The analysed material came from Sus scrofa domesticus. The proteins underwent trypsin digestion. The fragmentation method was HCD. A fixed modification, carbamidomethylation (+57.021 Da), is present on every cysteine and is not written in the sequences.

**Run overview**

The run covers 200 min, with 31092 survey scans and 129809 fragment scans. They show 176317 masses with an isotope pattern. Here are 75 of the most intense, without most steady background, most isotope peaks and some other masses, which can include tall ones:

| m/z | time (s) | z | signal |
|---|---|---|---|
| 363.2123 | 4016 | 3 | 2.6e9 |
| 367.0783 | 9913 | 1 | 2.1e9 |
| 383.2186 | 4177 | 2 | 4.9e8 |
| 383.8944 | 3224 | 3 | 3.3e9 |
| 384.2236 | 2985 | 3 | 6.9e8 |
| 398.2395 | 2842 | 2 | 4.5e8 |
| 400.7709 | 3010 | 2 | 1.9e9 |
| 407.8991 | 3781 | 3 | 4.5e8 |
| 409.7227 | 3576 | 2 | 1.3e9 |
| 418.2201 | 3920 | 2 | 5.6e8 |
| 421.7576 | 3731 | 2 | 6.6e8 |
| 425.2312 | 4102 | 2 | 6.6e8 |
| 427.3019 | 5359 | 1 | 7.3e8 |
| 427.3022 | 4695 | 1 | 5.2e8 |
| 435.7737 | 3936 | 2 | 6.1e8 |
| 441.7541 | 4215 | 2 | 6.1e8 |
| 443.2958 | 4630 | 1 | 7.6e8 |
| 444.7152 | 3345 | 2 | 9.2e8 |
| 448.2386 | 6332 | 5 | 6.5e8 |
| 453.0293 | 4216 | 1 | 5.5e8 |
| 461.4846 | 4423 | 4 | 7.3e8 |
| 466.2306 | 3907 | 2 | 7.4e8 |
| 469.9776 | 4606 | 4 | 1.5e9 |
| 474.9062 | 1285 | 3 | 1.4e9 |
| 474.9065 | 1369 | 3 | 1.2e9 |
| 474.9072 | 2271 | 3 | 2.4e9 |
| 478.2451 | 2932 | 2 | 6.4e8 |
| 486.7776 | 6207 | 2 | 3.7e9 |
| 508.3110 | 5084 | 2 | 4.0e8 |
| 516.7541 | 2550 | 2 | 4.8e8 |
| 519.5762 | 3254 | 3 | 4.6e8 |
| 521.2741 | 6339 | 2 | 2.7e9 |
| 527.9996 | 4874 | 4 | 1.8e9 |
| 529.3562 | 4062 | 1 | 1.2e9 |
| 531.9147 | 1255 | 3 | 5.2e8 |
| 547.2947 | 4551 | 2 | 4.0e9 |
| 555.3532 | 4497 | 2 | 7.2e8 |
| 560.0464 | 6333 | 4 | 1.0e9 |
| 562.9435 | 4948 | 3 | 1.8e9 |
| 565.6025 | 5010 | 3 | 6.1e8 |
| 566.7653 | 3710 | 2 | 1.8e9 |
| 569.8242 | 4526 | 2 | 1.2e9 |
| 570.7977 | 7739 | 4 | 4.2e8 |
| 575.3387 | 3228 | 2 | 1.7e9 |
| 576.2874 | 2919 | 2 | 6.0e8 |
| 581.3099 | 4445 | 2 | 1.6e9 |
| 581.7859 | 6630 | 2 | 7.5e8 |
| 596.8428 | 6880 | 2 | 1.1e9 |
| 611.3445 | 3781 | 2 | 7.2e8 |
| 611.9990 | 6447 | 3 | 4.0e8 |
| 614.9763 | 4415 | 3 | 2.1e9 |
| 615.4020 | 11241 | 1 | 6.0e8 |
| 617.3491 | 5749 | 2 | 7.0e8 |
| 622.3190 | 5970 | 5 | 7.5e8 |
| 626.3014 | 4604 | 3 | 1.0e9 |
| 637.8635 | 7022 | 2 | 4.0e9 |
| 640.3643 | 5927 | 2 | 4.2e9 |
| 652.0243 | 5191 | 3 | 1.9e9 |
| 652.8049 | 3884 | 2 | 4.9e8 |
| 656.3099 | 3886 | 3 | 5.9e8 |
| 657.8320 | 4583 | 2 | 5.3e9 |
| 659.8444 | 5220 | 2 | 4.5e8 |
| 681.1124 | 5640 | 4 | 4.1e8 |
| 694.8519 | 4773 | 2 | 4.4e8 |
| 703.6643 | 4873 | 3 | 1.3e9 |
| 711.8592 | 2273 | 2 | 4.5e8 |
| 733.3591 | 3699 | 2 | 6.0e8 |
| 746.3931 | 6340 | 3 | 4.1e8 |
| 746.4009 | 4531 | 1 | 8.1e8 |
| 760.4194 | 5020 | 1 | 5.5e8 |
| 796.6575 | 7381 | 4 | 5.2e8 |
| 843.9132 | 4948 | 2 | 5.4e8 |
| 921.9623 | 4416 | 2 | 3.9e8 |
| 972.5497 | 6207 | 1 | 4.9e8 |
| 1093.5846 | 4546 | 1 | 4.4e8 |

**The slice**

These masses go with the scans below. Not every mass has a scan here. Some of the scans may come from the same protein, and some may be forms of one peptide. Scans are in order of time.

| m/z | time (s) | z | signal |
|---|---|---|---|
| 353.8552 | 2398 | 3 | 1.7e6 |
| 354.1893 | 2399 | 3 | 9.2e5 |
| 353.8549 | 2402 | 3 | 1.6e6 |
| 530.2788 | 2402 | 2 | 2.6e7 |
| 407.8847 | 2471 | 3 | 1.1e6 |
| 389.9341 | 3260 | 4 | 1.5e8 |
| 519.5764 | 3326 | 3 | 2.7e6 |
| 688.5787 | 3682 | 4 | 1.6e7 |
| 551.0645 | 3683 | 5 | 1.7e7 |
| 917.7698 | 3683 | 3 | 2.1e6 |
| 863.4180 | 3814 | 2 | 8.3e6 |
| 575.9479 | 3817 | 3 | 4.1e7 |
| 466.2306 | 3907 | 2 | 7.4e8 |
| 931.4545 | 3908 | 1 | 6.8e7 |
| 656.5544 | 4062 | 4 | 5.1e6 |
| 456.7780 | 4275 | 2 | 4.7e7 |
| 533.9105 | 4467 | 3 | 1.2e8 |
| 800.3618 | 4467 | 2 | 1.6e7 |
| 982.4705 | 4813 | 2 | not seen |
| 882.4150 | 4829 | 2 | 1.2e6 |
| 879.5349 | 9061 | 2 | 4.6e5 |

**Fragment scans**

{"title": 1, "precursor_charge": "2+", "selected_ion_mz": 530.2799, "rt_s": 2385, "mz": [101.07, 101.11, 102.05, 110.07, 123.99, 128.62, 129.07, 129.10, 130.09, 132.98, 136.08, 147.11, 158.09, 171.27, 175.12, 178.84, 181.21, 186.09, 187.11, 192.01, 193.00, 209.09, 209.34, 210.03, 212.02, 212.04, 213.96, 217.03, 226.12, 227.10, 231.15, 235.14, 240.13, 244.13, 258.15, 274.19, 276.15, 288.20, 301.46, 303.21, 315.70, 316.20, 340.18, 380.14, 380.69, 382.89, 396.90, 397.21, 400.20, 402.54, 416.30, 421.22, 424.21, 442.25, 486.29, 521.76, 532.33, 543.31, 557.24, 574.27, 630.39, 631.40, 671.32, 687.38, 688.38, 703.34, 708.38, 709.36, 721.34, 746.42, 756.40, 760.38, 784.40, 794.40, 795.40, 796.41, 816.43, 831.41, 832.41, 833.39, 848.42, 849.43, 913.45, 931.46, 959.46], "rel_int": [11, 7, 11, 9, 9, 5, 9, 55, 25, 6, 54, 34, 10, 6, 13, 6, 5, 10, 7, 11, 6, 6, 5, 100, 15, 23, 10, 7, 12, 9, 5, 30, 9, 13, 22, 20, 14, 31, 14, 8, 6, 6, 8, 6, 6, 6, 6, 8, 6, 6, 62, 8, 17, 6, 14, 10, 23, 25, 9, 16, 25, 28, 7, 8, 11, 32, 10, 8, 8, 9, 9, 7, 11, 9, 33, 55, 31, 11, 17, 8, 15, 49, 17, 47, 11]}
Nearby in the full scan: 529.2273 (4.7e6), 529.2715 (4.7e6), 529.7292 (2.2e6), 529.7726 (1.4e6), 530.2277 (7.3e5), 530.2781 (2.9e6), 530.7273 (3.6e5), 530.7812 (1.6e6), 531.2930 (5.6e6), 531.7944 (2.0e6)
Assignment: KDLCGPLEK (confidence 0.99)
Protein: Alpha-1-acid glycoprotein (A0A480W4S2)
Peaks accounted for: 147.11 y1 +K | 276.15 y2 +E | 486.29 y4 +PL | 543.31 y5 +G | 703.34 y6 +C | 816.43 y7 +L | 931.46 y8 +D | 244.13 b2 +KD | 574.27 b5 +LCG | 671.32 b6 +P | 784.40 b7 +L | 913.45 b8 +E | 129.10 y1-18 | 130.09 y1-17 | 258.15 y2-18 | 400.20 y7-17^2+ | 226.12 b2-18 | 227.10 b2-17 | 340.18 b3-17 | 557.24 b5-17 | 101.11 a1 | 756.40 a7 | 521.76 parent-17^2+ | 102.05 Imm-E

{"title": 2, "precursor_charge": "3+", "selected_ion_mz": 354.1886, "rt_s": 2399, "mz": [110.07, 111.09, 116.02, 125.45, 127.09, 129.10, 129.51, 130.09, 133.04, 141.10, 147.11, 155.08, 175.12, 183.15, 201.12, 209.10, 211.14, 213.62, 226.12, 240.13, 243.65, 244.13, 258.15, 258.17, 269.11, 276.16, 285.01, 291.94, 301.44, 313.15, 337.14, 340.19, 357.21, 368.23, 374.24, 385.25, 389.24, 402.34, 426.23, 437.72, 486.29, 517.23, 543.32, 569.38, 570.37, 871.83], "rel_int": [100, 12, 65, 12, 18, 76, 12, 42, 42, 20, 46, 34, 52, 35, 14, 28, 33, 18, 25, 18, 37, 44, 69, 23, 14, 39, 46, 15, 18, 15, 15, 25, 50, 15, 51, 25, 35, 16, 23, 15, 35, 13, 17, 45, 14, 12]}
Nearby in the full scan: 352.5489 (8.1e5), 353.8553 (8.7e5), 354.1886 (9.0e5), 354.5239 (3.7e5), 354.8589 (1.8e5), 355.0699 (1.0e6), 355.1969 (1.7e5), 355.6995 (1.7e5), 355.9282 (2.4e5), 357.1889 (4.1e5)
Assignment: KDLCGPLEK selected as M+1 (confidence 0.99)
Protein: Alpha-1-acid glycoprotein (A0A480W4S2)
Peaks accounted for: 147.11 y1 +K | 276.16 y2 +E | 389.24 y3 +L | 486.29 y4 +P | 243.65 y4^2+ | 543.32 y5 +G | 244.13 b2 +KD | 357.21 b3 +L | 129.10 y1-18 | 130.09 y1-17 | 258.15 y2-18 | 226.12 b2-18 | 340.19 b3-17 | 133.04 Imm-C(cam)

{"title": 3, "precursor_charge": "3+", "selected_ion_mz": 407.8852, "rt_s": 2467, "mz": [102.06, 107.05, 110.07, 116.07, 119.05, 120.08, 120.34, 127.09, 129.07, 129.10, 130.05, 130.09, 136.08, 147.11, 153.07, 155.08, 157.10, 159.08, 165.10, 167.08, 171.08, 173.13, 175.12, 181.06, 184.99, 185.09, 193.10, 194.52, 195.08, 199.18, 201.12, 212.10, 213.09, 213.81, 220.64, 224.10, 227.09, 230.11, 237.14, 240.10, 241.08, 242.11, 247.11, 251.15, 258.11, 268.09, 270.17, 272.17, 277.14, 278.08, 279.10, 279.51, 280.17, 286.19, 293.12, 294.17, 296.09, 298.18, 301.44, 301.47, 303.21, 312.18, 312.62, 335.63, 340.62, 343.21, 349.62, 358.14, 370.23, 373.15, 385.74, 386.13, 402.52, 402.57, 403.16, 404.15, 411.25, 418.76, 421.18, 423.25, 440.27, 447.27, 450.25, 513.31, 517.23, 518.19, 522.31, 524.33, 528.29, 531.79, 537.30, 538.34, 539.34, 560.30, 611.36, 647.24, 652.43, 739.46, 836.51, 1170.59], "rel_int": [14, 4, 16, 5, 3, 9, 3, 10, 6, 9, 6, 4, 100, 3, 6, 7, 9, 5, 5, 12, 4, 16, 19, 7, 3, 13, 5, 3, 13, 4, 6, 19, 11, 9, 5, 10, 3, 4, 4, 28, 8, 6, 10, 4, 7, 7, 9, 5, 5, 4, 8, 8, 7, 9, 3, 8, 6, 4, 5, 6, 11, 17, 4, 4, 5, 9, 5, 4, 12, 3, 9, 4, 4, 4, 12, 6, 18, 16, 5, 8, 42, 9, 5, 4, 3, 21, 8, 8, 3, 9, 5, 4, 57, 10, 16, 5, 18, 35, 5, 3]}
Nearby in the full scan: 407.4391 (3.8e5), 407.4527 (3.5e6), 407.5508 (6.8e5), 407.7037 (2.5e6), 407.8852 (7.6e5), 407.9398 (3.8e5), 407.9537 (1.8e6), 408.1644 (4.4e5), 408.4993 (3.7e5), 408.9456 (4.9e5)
Assignment: TGYETRPQLR selected as M+1 (confidence 0.90)
Protein: E3 ubiquitin/ISG15 ligase TRIM25 (TRIM25, A0A8D0RB89)
Peaks accounted for: 175.12 y1 +R | 513.31 y4 +PQL | 385.74 y6^2+ +TR | 450.25 y7^2+ +E | 531.79 y8^2+ +Y | 560.30 y9^2+ +G | 159.08 b2 +TG | 102.06 Imm-E | 136.08 Imm-Y

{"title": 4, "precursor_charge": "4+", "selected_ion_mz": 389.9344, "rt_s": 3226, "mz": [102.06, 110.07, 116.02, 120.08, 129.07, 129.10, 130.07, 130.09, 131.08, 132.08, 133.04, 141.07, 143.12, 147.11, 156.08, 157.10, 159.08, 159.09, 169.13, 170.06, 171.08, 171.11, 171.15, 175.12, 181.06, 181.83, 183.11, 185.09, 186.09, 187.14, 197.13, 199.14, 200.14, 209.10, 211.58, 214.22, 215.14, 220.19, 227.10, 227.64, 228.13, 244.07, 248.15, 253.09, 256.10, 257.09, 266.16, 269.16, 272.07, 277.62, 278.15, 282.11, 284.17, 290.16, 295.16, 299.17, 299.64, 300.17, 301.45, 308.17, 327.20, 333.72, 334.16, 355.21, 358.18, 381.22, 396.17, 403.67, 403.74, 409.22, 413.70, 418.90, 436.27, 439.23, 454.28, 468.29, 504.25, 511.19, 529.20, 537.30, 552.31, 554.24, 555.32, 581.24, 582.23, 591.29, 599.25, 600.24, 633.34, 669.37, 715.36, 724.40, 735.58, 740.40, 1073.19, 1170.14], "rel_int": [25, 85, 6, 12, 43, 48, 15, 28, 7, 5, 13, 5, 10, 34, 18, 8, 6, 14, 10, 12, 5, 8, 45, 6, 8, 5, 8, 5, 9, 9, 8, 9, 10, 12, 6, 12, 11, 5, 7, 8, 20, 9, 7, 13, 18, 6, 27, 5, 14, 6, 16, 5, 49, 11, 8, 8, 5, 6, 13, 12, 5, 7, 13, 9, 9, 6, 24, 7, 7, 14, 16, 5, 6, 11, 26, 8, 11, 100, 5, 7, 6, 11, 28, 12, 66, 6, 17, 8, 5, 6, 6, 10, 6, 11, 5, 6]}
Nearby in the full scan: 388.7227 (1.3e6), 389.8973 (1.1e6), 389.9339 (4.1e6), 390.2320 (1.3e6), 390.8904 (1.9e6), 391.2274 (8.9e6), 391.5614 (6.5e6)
Assignment: EFHDAIECTGIHK (confidence 0.99)
Protein: Alpha-1-acid glycoprotein (A0A480W4S2)
Peaks accounted for: 147.11 y1 +K | 284.17 y2 +H | 454.28 y4 +GI | 227.64 y4^2+ | 555.32 y5 +T | 358.18 y6^2+ +C | 529.20 b4 | 600.24 b5 +A | 129.10 y1-18 | 130.09 y1-17 | 266.16 y2-18 | 436.27 y4-18 | 269.16 y5-18^2+ | 413.70 y7-18^2+ | 396.17 b3-18 | 511.19 b4-18 | 256.10 b4-18^2+ | 582.23 b5-18 | 102.06 a1 | 131.08 internal TG-28 | 141.07 internal TG-18 | 143.12 internal GI-28 | 159.08 internal TG | 171.11 internal GI | 253.09 internal HD | 308.17 internal GIH | 409.22 internal TGIH | 110.07 Imm-H | 120.08 Imm-F | 133.04 Imm-C(cam)

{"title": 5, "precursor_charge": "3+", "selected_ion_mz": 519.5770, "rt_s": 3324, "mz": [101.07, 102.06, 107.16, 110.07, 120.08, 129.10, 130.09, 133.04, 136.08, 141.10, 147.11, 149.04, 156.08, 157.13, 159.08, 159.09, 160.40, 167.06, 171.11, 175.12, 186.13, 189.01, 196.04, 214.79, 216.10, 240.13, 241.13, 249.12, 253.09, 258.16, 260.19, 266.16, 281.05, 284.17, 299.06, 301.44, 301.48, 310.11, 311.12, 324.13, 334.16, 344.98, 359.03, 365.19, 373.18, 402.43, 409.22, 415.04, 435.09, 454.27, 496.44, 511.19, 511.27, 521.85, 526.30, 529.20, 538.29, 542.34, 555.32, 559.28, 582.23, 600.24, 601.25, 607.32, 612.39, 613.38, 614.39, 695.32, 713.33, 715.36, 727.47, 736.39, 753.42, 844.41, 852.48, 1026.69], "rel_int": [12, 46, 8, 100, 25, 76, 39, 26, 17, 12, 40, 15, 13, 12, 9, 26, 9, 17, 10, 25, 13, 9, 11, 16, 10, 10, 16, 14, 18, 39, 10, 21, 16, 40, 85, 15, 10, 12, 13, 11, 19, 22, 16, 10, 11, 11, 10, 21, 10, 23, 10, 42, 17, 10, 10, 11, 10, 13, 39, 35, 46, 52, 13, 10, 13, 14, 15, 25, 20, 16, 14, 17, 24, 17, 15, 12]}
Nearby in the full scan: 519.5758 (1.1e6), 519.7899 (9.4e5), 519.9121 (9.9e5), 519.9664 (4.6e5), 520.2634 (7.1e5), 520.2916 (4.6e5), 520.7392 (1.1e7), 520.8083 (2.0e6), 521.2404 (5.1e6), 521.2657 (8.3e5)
The same neutral mass as scan 4, at another charge, but 2 min later. Shared peaks include that scan's b4, b5, y1, y2, y4 and y5.
Assignment: EFHDAIECTGIHK (confidence 0.99)
Protein: Alpha-1-acid glycoprotein (A0A480W4S2)
Peaks accounted for: 147.11 y1 +K | 284.17 y2 +H | 454.27 y4 +GI | 555.32 y5 +T | 715.36 y6 +C | 844.41 y7 +E | 529.20 b4 | 600.24 b5 +A | 713.33 b6 +I | 129.10 y1-18 | 130.09 y1-17 | 266.16 y2-18 | 538.29 y5-17 | 511.19 b4-18 | 582.23 b5-18 | 695.32 b6-18 | 102.06 a1 | 249.12 a2 | 324.13 internal HDA | 409.22 internal TGIH | 110.07 Imm-H | 120.08 Imm-F | 133.04 Imm-C(cam)

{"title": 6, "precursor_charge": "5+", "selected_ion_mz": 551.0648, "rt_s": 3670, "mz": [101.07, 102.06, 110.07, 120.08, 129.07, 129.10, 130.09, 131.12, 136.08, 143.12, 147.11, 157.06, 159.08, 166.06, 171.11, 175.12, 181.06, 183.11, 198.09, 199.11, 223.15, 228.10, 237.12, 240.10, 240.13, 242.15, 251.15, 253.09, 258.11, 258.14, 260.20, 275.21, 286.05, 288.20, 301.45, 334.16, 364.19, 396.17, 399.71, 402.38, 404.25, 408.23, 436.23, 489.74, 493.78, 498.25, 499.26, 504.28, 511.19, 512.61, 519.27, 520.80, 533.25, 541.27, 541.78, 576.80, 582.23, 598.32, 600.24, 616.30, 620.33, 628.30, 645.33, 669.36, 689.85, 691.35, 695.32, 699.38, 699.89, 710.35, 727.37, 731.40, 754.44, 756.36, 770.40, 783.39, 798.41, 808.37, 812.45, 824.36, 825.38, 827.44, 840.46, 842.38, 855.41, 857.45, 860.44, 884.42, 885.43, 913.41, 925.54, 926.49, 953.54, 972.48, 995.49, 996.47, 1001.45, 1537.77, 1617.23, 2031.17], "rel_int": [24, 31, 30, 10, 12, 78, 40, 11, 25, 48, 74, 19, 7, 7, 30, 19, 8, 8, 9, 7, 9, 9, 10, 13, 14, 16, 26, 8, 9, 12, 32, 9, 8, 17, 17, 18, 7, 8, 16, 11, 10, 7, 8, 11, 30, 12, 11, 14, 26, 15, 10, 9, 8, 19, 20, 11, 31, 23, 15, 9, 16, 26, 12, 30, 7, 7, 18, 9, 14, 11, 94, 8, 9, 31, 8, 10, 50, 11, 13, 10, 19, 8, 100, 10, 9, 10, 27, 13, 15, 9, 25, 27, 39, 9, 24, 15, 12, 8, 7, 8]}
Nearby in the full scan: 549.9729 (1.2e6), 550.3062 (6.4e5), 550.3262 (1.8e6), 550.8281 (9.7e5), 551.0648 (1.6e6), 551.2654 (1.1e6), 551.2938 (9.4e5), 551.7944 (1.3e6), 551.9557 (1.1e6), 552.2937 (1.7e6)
Assignment: EFHDAIECTGIHKSEITYTDEKK (confidence 0.90)
Protein: Alpha-1-acid glycoprotein (A0A480W4S2)
Peaks accounted for: 147.11 y1 +K | 275.21 y2 +K | 404.25 y3 +E | 620.33 y5 +TD | 783.39 y6 +Y | 884.42 y7 +T | 499.26 y8^2+ +I | 600.24 b5 | 842.38 b7 +IE | 129.10 y1-18 | 130.09 y1-17 | 396.17 b3-18 | 511.19 b4-18 | 582.23 b5-18 | 695.32 b6-18 | 824.36 b7-18 | 102.06 a1 | 110.07 Imm-H | 120.08 Imm-F | 136.08 Imm-Y | 885.43 y7 M+1

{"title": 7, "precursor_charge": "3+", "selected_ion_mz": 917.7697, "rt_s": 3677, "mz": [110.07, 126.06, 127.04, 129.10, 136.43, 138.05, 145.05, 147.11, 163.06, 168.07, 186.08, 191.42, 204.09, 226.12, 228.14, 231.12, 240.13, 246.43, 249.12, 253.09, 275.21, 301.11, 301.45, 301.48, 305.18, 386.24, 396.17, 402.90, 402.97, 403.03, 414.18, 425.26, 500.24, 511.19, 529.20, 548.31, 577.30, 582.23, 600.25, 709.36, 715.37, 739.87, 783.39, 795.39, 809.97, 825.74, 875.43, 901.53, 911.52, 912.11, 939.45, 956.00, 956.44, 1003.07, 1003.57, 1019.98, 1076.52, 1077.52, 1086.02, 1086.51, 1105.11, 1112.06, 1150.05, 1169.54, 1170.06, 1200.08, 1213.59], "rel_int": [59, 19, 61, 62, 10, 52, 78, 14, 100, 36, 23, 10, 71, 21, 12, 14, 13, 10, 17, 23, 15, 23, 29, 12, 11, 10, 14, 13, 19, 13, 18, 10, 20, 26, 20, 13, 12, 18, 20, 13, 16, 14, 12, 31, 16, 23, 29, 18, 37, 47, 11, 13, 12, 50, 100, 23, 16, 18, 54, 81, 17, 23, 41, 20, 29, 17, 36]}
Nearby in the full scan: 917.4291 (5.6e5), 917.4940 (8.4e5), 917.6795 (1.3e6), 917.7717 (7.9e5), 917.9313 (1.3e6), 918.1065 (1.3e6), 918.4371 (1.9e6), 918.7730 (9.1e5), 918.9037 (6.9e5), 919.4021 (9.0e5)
Same neutral mass as scan 6, in a different charge state and at about the same time. The peaks in common include scan 6's b5, y1, y2 and y6.
Assignment: EFHDAIECTGIHKSEITYTDEKK (confidence 0.90)
Protein: Alpha-1-acid glycoprotein (A0A480W4S2)
Peaks accounted for: 147.11 y1 +K | 275.21 y2 +K | 783.39 y6 | 1213.59 y10 | 739.87 y12^2+ +HK | 1019.98 y17^2+ | 1076.52 y18^2+ +I | 1112.06 y19^2+ +A | 1169.54 y20^2+ +D | 414.18 b3 +EFH | 529.20 b4 +D | 600.25 b5 +A | 129.10 y1-18 | 386.24 y3-18 | 396.17 b3-18 | 511.19 b4-18 | 582.23 b5-18 | 249.12 a2 | 912.11 parent-17^3+ | 110.07 Imm-H

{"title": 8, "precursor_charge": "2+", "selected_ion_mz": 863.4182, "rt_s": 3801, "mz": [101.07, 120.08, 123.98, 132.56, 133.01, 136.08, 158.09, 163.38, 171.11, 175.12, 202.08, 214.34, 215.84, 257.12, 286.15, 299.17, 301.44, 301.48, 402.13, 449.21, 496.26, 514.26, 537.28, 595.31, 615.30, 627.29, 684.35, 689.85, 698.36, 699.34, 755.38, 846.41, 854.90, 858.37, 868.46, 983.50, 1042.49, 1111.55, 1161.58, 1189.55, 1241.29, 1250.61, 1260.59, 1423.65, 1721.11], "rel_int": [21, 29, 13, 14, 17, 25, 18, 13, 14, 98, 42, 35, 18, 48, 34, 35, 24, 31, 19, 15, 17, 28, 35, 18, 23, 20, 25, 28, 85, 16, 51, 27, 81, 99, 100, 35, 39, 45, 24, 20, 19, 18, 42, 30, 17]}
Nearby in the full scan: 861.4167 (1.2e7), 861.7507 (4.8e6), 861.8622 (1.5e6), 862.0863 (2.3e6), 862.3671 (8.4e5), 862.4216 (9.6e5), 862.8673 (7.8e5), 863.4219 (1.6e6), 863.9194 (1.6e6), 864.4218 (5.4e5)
Assignment: SNEQRQDIAFAYQR (confidence 0.99)
Protein: Annexin A2 (ANXA2, P19620)
Peaks accounted for: 175.12 y1 +R | 537.28 y4 +AYQ | 684.35 y5 +F | 755.38 y6 +A | 868.46 y7 +I | 983.50 y8 +D | 1111.55 y9 +Q | 698.36 y11^2+ +QR | 202.08 b2 +SN | 858.37 b7 | 1042.49 b9 +IA | 1189.55 b10 +F | 1260.59 b11 +A | 1423.65 b12 +Y | 158.09 y1-17 | 286.15 y2-17 | 449.21 y3-17 | 1250.61 y10-17 | 689.85 y11-17^2+ | 854.90 parent-17^2+ | 101.07 Imm-Q | 120.08 Imm-F | 136.08 Imm-Y

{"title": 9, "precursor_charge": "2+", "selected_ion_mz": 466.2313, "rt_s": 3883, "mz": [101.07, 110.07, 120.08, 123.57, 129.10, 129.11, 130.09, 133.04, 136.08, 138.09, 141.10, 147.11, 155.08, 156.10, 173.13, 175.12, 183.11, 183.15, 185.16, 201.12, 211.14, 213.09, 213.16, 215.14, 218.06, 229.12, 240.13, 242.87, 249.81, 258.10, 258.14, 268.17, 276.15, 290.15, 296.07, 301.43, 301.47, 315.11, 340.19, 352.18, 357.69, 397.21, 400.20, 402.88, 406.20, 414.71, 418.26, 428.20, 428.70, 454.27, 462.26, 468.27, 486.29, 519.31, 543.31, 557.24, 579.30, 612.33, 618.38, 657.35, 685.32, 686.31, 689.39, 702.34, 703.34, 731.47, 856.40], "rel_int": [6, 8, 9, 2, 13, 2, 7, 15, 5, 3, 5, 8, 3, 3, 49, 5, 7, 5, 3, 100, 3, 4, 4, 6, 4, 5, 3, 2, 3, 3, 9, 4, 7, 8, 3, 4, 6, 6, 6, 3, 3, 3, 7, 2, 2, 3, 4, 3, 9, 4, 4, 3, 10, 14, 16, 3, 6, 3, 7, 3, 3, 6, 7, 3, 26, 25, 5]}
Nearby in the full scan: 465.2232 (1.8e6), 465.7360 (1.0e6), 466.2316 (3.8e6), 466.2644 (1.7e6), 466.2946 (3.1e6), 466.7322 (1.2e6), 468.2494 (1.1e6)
Relative to scan 1, this peptide measures about 128.10 Da lighter. Shared peaks include scan 1's y1, y2, y4, y5 and y6.
Assignment: DLCGPLEK (confidence 0.99)
Protein: Alpha-1-acid glycoprotein (A0A480W4S2)
Peaks accounted for: 147.11 y1 +K | 276.15 y2 +E | 486.29 y4 +PL | 543.31 y5 +G | 703.34 y6 +C | 352.18 y6^2+ | 229.12 b2 +DL | 129.10 y1-18 | 130.09 y1-17 | 258.14 y2-18 | 686.31 y6-17 | 400.20 y7-17^2+ | 201.12 a2 | 268.17 internal GPL | 315.11 internal CGP | 340.19 internal PLE | 397.21 internal GPLE | 428.20 internal LCGP | 133.04 Imm-C(cam)

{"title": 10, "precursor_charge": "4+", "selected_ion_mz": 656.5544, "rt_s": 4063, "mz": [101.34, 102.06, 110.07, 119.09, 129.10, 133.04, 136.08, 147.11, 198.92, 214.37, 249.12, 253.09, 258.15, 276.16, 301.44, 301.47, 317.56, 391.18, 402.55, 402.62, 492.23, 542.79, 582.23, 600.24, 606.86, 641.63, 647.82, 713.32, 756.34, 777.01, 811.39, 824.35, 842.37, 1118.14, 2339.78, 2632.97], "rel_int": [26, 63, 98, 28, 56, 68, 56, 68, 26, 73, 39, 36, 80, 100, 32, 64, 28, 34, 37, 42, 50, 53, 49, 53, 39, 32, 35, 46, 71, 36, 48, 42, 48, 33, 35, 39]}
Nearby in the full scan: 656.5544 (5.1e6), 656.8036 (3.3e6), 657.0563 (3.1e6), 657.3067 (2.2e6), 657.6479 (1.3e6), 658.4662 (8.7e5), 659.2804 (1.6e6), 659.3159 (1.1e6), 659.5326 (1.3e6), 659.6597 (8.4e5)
Against scan 6, this peptide measures about 128.10 Da lighter. Shared peaks include that scan's b5, b7 and y1. Moved by the same mass: scan 6's y3 to 276.16 (y2 here), y5 to 492.23 (y4 here), y7 to 756.34 (y6 here).
Assignment: EFHDAIECTGIHKSEITYTDEK (confidence 0.90)
Protein: Alpha-1-acid glycoprotein (A0A480W4S2)
Peaks accounted for: 147.11 y1 +K | 276.16 y2 +E | 391.18 y3 +D | 492.23 y4 +T | 756.34 y6 +TY | 811.39 y14^2+ | 600.24 b5 | 713.32 b6 +I | 842.37 b7 +E | 129.10 y1-18 | 258.15 y2-18 | 582.23 b5-18 | 824.35 b7-18 | 102.06 a1 | 249.12 a2 | 253.09 internal HD | 110.07 Imm-H | 133.04 Imm-C(cam) | 136.08 Imm-Y

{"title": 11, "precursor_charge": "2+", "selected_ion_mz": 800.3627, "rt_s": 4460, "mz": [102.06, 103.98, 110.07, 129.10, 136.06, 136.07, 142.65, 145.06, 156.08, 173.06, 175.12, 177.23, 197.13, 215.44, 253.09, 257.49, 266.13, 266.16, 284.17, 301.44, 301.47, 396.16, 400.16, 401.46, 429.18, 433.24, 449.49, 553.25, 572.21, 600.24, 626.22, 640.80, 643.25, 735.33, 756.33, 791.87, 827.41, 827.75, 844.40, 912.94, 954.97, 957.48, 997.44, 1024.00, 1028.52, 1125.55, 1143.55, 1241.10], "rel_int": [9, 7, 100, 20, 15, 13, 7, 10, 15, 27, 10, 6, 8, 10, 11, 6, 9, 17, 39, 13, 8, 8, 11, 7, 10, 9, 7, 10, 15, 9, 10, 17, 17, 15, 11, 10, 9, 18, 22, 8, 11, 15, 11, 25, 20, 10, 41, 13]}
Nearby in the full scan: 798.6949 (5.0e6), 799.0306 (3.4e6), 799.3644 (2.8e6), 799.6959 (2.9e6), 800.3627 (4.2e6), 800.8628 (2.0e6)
Compared with scan 5, this peptide measures about 43.00 Da heavier. Recurring here: scan 5's y2 and y7. Moved by the same mass: that scan's b4 to 572.21, b5 to 643.25, b6 to 756.33.
Assignment: (+43.01)-EFHDAIECTGIHK (confidence 0.90)
Protein: Alpha-1-acid glycoprotein (A0A480W4S2)
Peaks accounted for: 284.17 y2 +HK | 844.40 y7 | 957.48 y8 +I | 1028.52 y9 +A | 1143.55 y10 +D | 640.80 y11^2+ +H | 173.06 b1 +(+43.01)-E | 572.21 b4 +FHD | 643.25 b5 +A | 756.33 b6 +I | 129.10 y1-18 | 266.16 y2-18 | 1125.55 y10-18 | 145.06 a1 | 429.18 a3 | 253.09 internal HD | 400.16 internal FHD | 102.06 Imm-E | 110.07 Imm-H

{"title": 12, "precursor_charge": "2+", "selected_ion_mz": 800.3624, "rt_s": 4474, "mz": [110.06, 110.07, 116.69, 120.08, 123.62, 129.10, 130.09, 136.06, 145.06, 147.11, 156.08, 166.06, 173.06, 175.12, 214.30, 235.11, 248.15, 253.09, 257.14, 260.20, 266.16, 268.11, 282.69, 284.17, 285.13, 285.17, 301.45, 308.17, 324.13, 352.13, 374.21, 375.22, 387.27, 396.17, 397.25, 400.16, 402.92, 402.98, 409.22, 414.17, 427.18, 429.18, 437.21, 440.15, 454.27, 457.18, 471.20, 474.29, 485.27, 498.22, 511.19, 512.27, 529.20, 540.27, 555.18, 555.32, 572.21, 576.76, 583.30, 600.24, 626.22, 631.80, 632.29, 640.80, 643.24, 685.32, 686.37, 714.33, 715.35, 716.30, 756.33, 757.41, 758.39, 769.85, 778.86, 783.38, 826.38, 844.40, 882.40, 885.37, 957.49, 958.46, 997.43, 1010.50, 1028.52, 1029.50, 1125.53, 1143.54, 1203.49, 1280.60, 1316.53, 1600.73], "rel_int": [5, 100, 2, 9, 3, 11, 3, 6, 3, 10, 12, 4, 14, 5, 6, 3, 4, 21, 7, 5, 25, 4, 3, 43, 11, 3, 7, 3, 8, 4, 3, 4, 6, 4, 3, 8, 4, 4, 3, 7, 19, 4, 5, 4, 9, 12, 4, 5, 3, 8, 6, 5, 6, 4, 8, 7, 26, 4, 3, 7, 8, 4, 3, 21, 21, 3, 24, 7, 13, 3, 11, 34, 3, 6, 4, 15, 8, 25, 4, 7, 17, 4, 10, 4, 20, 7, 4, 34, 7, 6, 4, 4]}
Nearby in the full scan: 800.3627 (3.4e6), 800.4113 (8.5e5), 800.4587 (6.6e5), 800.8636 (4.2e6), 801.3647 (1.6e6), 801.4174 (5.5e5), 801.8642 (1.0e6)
The same precursor as scan 11 and at about the same time. The peaks in common include that scan's b5, b6, y2, y7, y8, y9, y10 and y11^2+.
Assignment: (+43.01)-EFHDAIECTGIHK (confidence 0.90)
Protein: Alpha-1-acid glycoprotein (A0A480W4S2)
Peaks accounted for: 147.11 y1 +K | 284.17 y2 +H | 397.25 y3 +I | 454.27 y4 +G | 555.32 y5 +T | 715.35 y6 +C | 844.40 y7 +E | 957.49 y8 +I | 1028.52 y9 +A | 1143.54 y10 +D | 1280.60 y11 +H | 640.80 y11^2+ | 714.33 y12^2+ +F | 173.06 b1 +(+43.01)-E | 457.18 b3 +FH | 572.21 b4 +D | 643.24 b5 +A | 756.33 b6 +I | 885.37 b7 +E | 1203.49 b10 +CTG | 129.10 y1-18 | 130.09 y1-17 | 266.16 y2-18 | 826.38 y7-18 | 1010.50 y9-18 | 1125.53 y10-18 | 631.80 y11-18^2+ | 632.29 y11-17^2+ | 145.06 a1 | 429.18 a3 | 253.09 internal HD | 257.14 internal FH-28 | 285.13 internal FH | 308.17 internal GIH | 324.13 internal HDA | 400.16 internal FHD | 409.22 internal TGIH | 437.21 internal HDAI | 471.20 internal FHDA | 110.07 Imm-H | 120.08 Imm-F

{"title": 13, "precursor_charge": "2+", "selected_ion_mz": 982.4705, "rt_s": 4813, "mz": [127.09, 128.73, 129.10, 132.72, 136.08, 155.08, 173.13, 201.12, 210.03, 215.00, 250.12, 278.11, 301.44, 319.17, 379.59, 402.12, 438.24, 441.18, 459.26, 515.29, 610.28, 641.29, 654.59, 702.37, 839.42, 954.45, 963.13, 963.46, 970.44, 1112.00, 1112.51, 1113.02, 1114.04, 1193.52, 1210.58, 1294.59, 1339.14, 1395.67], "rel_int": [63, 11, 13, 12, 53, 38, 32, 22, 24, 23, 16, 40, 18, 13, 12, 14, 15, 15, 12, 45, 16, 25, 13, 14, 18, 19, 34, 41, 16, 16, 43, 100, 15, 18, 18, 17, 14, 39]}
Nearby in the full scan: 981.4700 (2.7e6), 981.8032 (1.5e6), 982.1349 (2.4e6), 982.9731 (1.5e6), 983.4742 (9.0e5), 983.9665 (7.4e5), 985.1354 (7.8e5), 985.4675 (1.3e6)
Assignment: SLYNYIQQDTKGDYQK (confidence 0.90)
Protein: Annexin A2 (ANXA2, P19620)
Peaks accounted for: 438.24 y3 +YQK | 610.28 y5 +GD | 839.42 y7 +TK | 954.45 y8 +D | 1210.58 y10 +QQ | 201.12 b2 +SL | 641.29 b5 +YNY | 129.10 y1-18 | 1193.52 y10-17 | 173.13 a2 | 441.18 internal YNY | 136.08 Imm-Y

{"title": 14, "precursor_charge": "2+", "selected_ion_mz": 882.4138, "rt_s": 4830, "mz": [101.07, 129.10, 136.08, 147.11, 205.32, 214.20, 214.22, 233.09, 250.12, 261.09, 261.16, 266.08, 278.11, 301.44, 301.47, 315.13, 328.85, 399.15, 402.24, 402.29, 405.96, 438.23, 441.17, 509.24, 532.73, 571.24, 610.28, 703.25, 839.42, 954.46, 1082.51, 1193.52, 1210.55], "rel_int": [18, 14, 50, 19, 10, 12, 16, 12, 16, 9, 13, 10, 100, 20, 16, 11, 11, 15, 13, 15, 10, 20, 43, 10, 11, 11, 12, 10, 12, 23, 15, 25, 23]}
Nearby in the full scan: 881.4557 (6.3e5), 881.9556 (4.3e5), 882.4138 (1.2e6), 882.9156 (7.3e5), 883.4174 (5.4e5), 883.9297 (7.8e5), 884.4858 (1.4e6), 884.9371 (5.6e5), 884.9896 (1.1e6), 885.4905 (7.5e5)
Against scan 13, the neutral mass is about 200.11 Da lighter. Shared peaks include that scan's y3, y5, y7 and y8. Shifted by that mass: scan 13's b5 to 441.17 (b3 here).
Assignment: YNYIQQDTKGDYQK (confidence 0.99)
Protein: Annexin A2 (ANXA2, P19620)
Peaks accounted for: 147.11 y1 +K | 438.23 y3 +YQ | 610.28 y5 +GD | 839.42 y7 +TK | 954.46 y8 +D | 1082.51 y9 +Q | 1210.55 y10 +Q | 278.11 b2 +YN | 441.17 b3 +Y | 129.10 y1-18 | 1193.52 y10-17 | 261.09 b2-17 | 250.12 a2 | 101.07 Imm-Q | 136.08 Imm-Y

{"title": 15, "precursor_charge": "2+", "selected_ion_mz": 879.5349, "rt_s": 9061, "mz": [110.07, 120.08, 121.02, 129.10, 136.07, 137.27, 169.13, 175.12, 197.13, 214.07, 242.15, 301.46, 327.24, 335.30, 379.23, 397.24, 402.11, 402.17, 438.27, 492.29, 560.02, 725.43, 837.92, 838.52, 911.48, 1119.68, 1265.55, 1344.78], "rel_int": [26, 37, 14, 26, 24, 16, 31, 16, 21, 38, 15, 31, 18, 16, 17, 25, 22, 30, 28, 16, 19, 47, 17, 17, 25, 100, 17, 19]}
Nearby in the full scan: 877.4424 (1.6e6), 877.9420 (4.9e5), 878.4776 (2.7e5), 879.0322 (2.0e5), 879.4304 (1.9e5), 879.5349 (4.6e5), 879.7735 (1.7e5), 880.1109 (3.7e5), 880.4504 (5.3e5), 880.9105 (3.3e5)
Assignment: SLPVLQPLALPPGLSVR selected as M+1 (confidence 0.90)
Protein: Phosphoribosylformylglycinamidine synthase (PFAS, A0A8D1JY45)
Peaks accounted for: 175.12 y1 +R | 725.43 y7 | 838.52 y8 +L | 1119.68 y11 +PLA | 397.24 b4 | 379.23 b4-18 | 438.27 internal PVLQ

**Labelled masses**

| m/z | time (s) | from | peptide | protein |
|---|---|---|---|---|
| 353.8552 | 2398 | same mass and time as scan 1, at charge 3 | KDLCGPLEK | Alpha-1-acid glycoprotein (A0A480W4S2) |
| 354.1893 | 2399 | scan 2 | KDLCGPLEK selected as M+1 | Alpha-1-acid glycoprotein (A0A480W4S2) |
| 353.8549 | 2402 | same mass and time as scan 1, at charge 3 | KDLCGPLEK | Alpha-1-acid glycoprotein (A0A480W4S2) |
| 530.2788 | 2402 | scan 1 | KDLCGPLEK | Alpha-1-acid glycoprotein (A0A480W4S2) |
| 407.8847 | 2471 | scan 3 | TGYETRPQLR selected as M+1 | TRIM25 |
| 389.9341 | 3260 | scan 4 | EFHDAIECTGIHK | Alpha-1-acid glycoprotein (A0A480W4S2) |
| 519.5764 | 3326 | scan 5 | EFHDAIECTGIHK | Alpha-1-acid glycoprotein (A0A480W4S2) |
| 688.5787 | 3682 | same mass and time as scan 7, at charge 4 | EFHDAIECTGIHKSEITYTDEKK | Alpha-1-acid glycoprotein (A0A480W4S2) |
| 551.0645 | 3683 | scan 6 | EFHDAIECTGIHKSEITYTDEKK | Alpha-1-acid glycoprotein (A0A480W4S2) |
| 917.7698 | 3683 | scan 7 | EFHDAIECTGIHKSEITYTDEKK | Alpha-1-acid glycoprotein (A0A480W4S2) |
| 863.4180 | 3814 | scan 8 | SNEQRQDIAFAYQR | ANXA2 |
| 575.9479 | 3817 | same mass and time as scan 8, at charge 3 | SNEQRQDIAFAYQR | ANXA2 |
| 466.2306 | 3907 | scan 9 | DLCGPLEK | Alpha-1-acid glycoprotein (A0A480W4S2) |
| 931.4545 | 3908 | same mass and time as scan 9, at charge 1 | DLCGPLEK | Alpha-1-acid glycoprotein (A0A480W4S2) |
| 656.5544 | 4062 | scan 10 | EFHDAIECTGIHKSEITYTDEK | Alpha-1-acid glycoprotein (A0A480W4S2) |
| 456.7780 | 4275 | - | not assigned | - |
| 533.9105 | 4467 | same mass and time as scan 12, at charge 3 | (+43.01)-EFHDAIECTGIHK | Alpha-1-acid glycoprotein (A0A480W4S2) |
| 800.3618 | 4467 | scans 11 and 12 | (+43.01)-EFHDAIECTGIHK | Alpha-1-acid glycoprotein (A0A480W4S2) |
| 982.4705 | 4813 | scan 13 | SLYNYIQQDTKGDYQK | ANXA2 |
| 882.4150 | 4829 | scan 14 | YNYIQQDTKGDYQK | ANXA2 |
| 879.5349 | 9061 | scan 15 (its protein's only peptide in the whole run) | SLPVLQPLALPPGLSVR selected as M+1 | PFAS (rests on one peptide) |

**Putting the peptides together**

- Scans 1, 2, 4, 5, 6, 7, 9, 10, 11 and 12: 5 peptides of Alpha-1-acid glycoprotein (A0A480W4S2). These scans cover residues 158-188 of its 203 residues.
- Scans 8, 13 and 14: 3 peptides of Annexin A2 (ANXA2, P19620). These scans cover residues 64-77 and 314-329 of its 339 residues.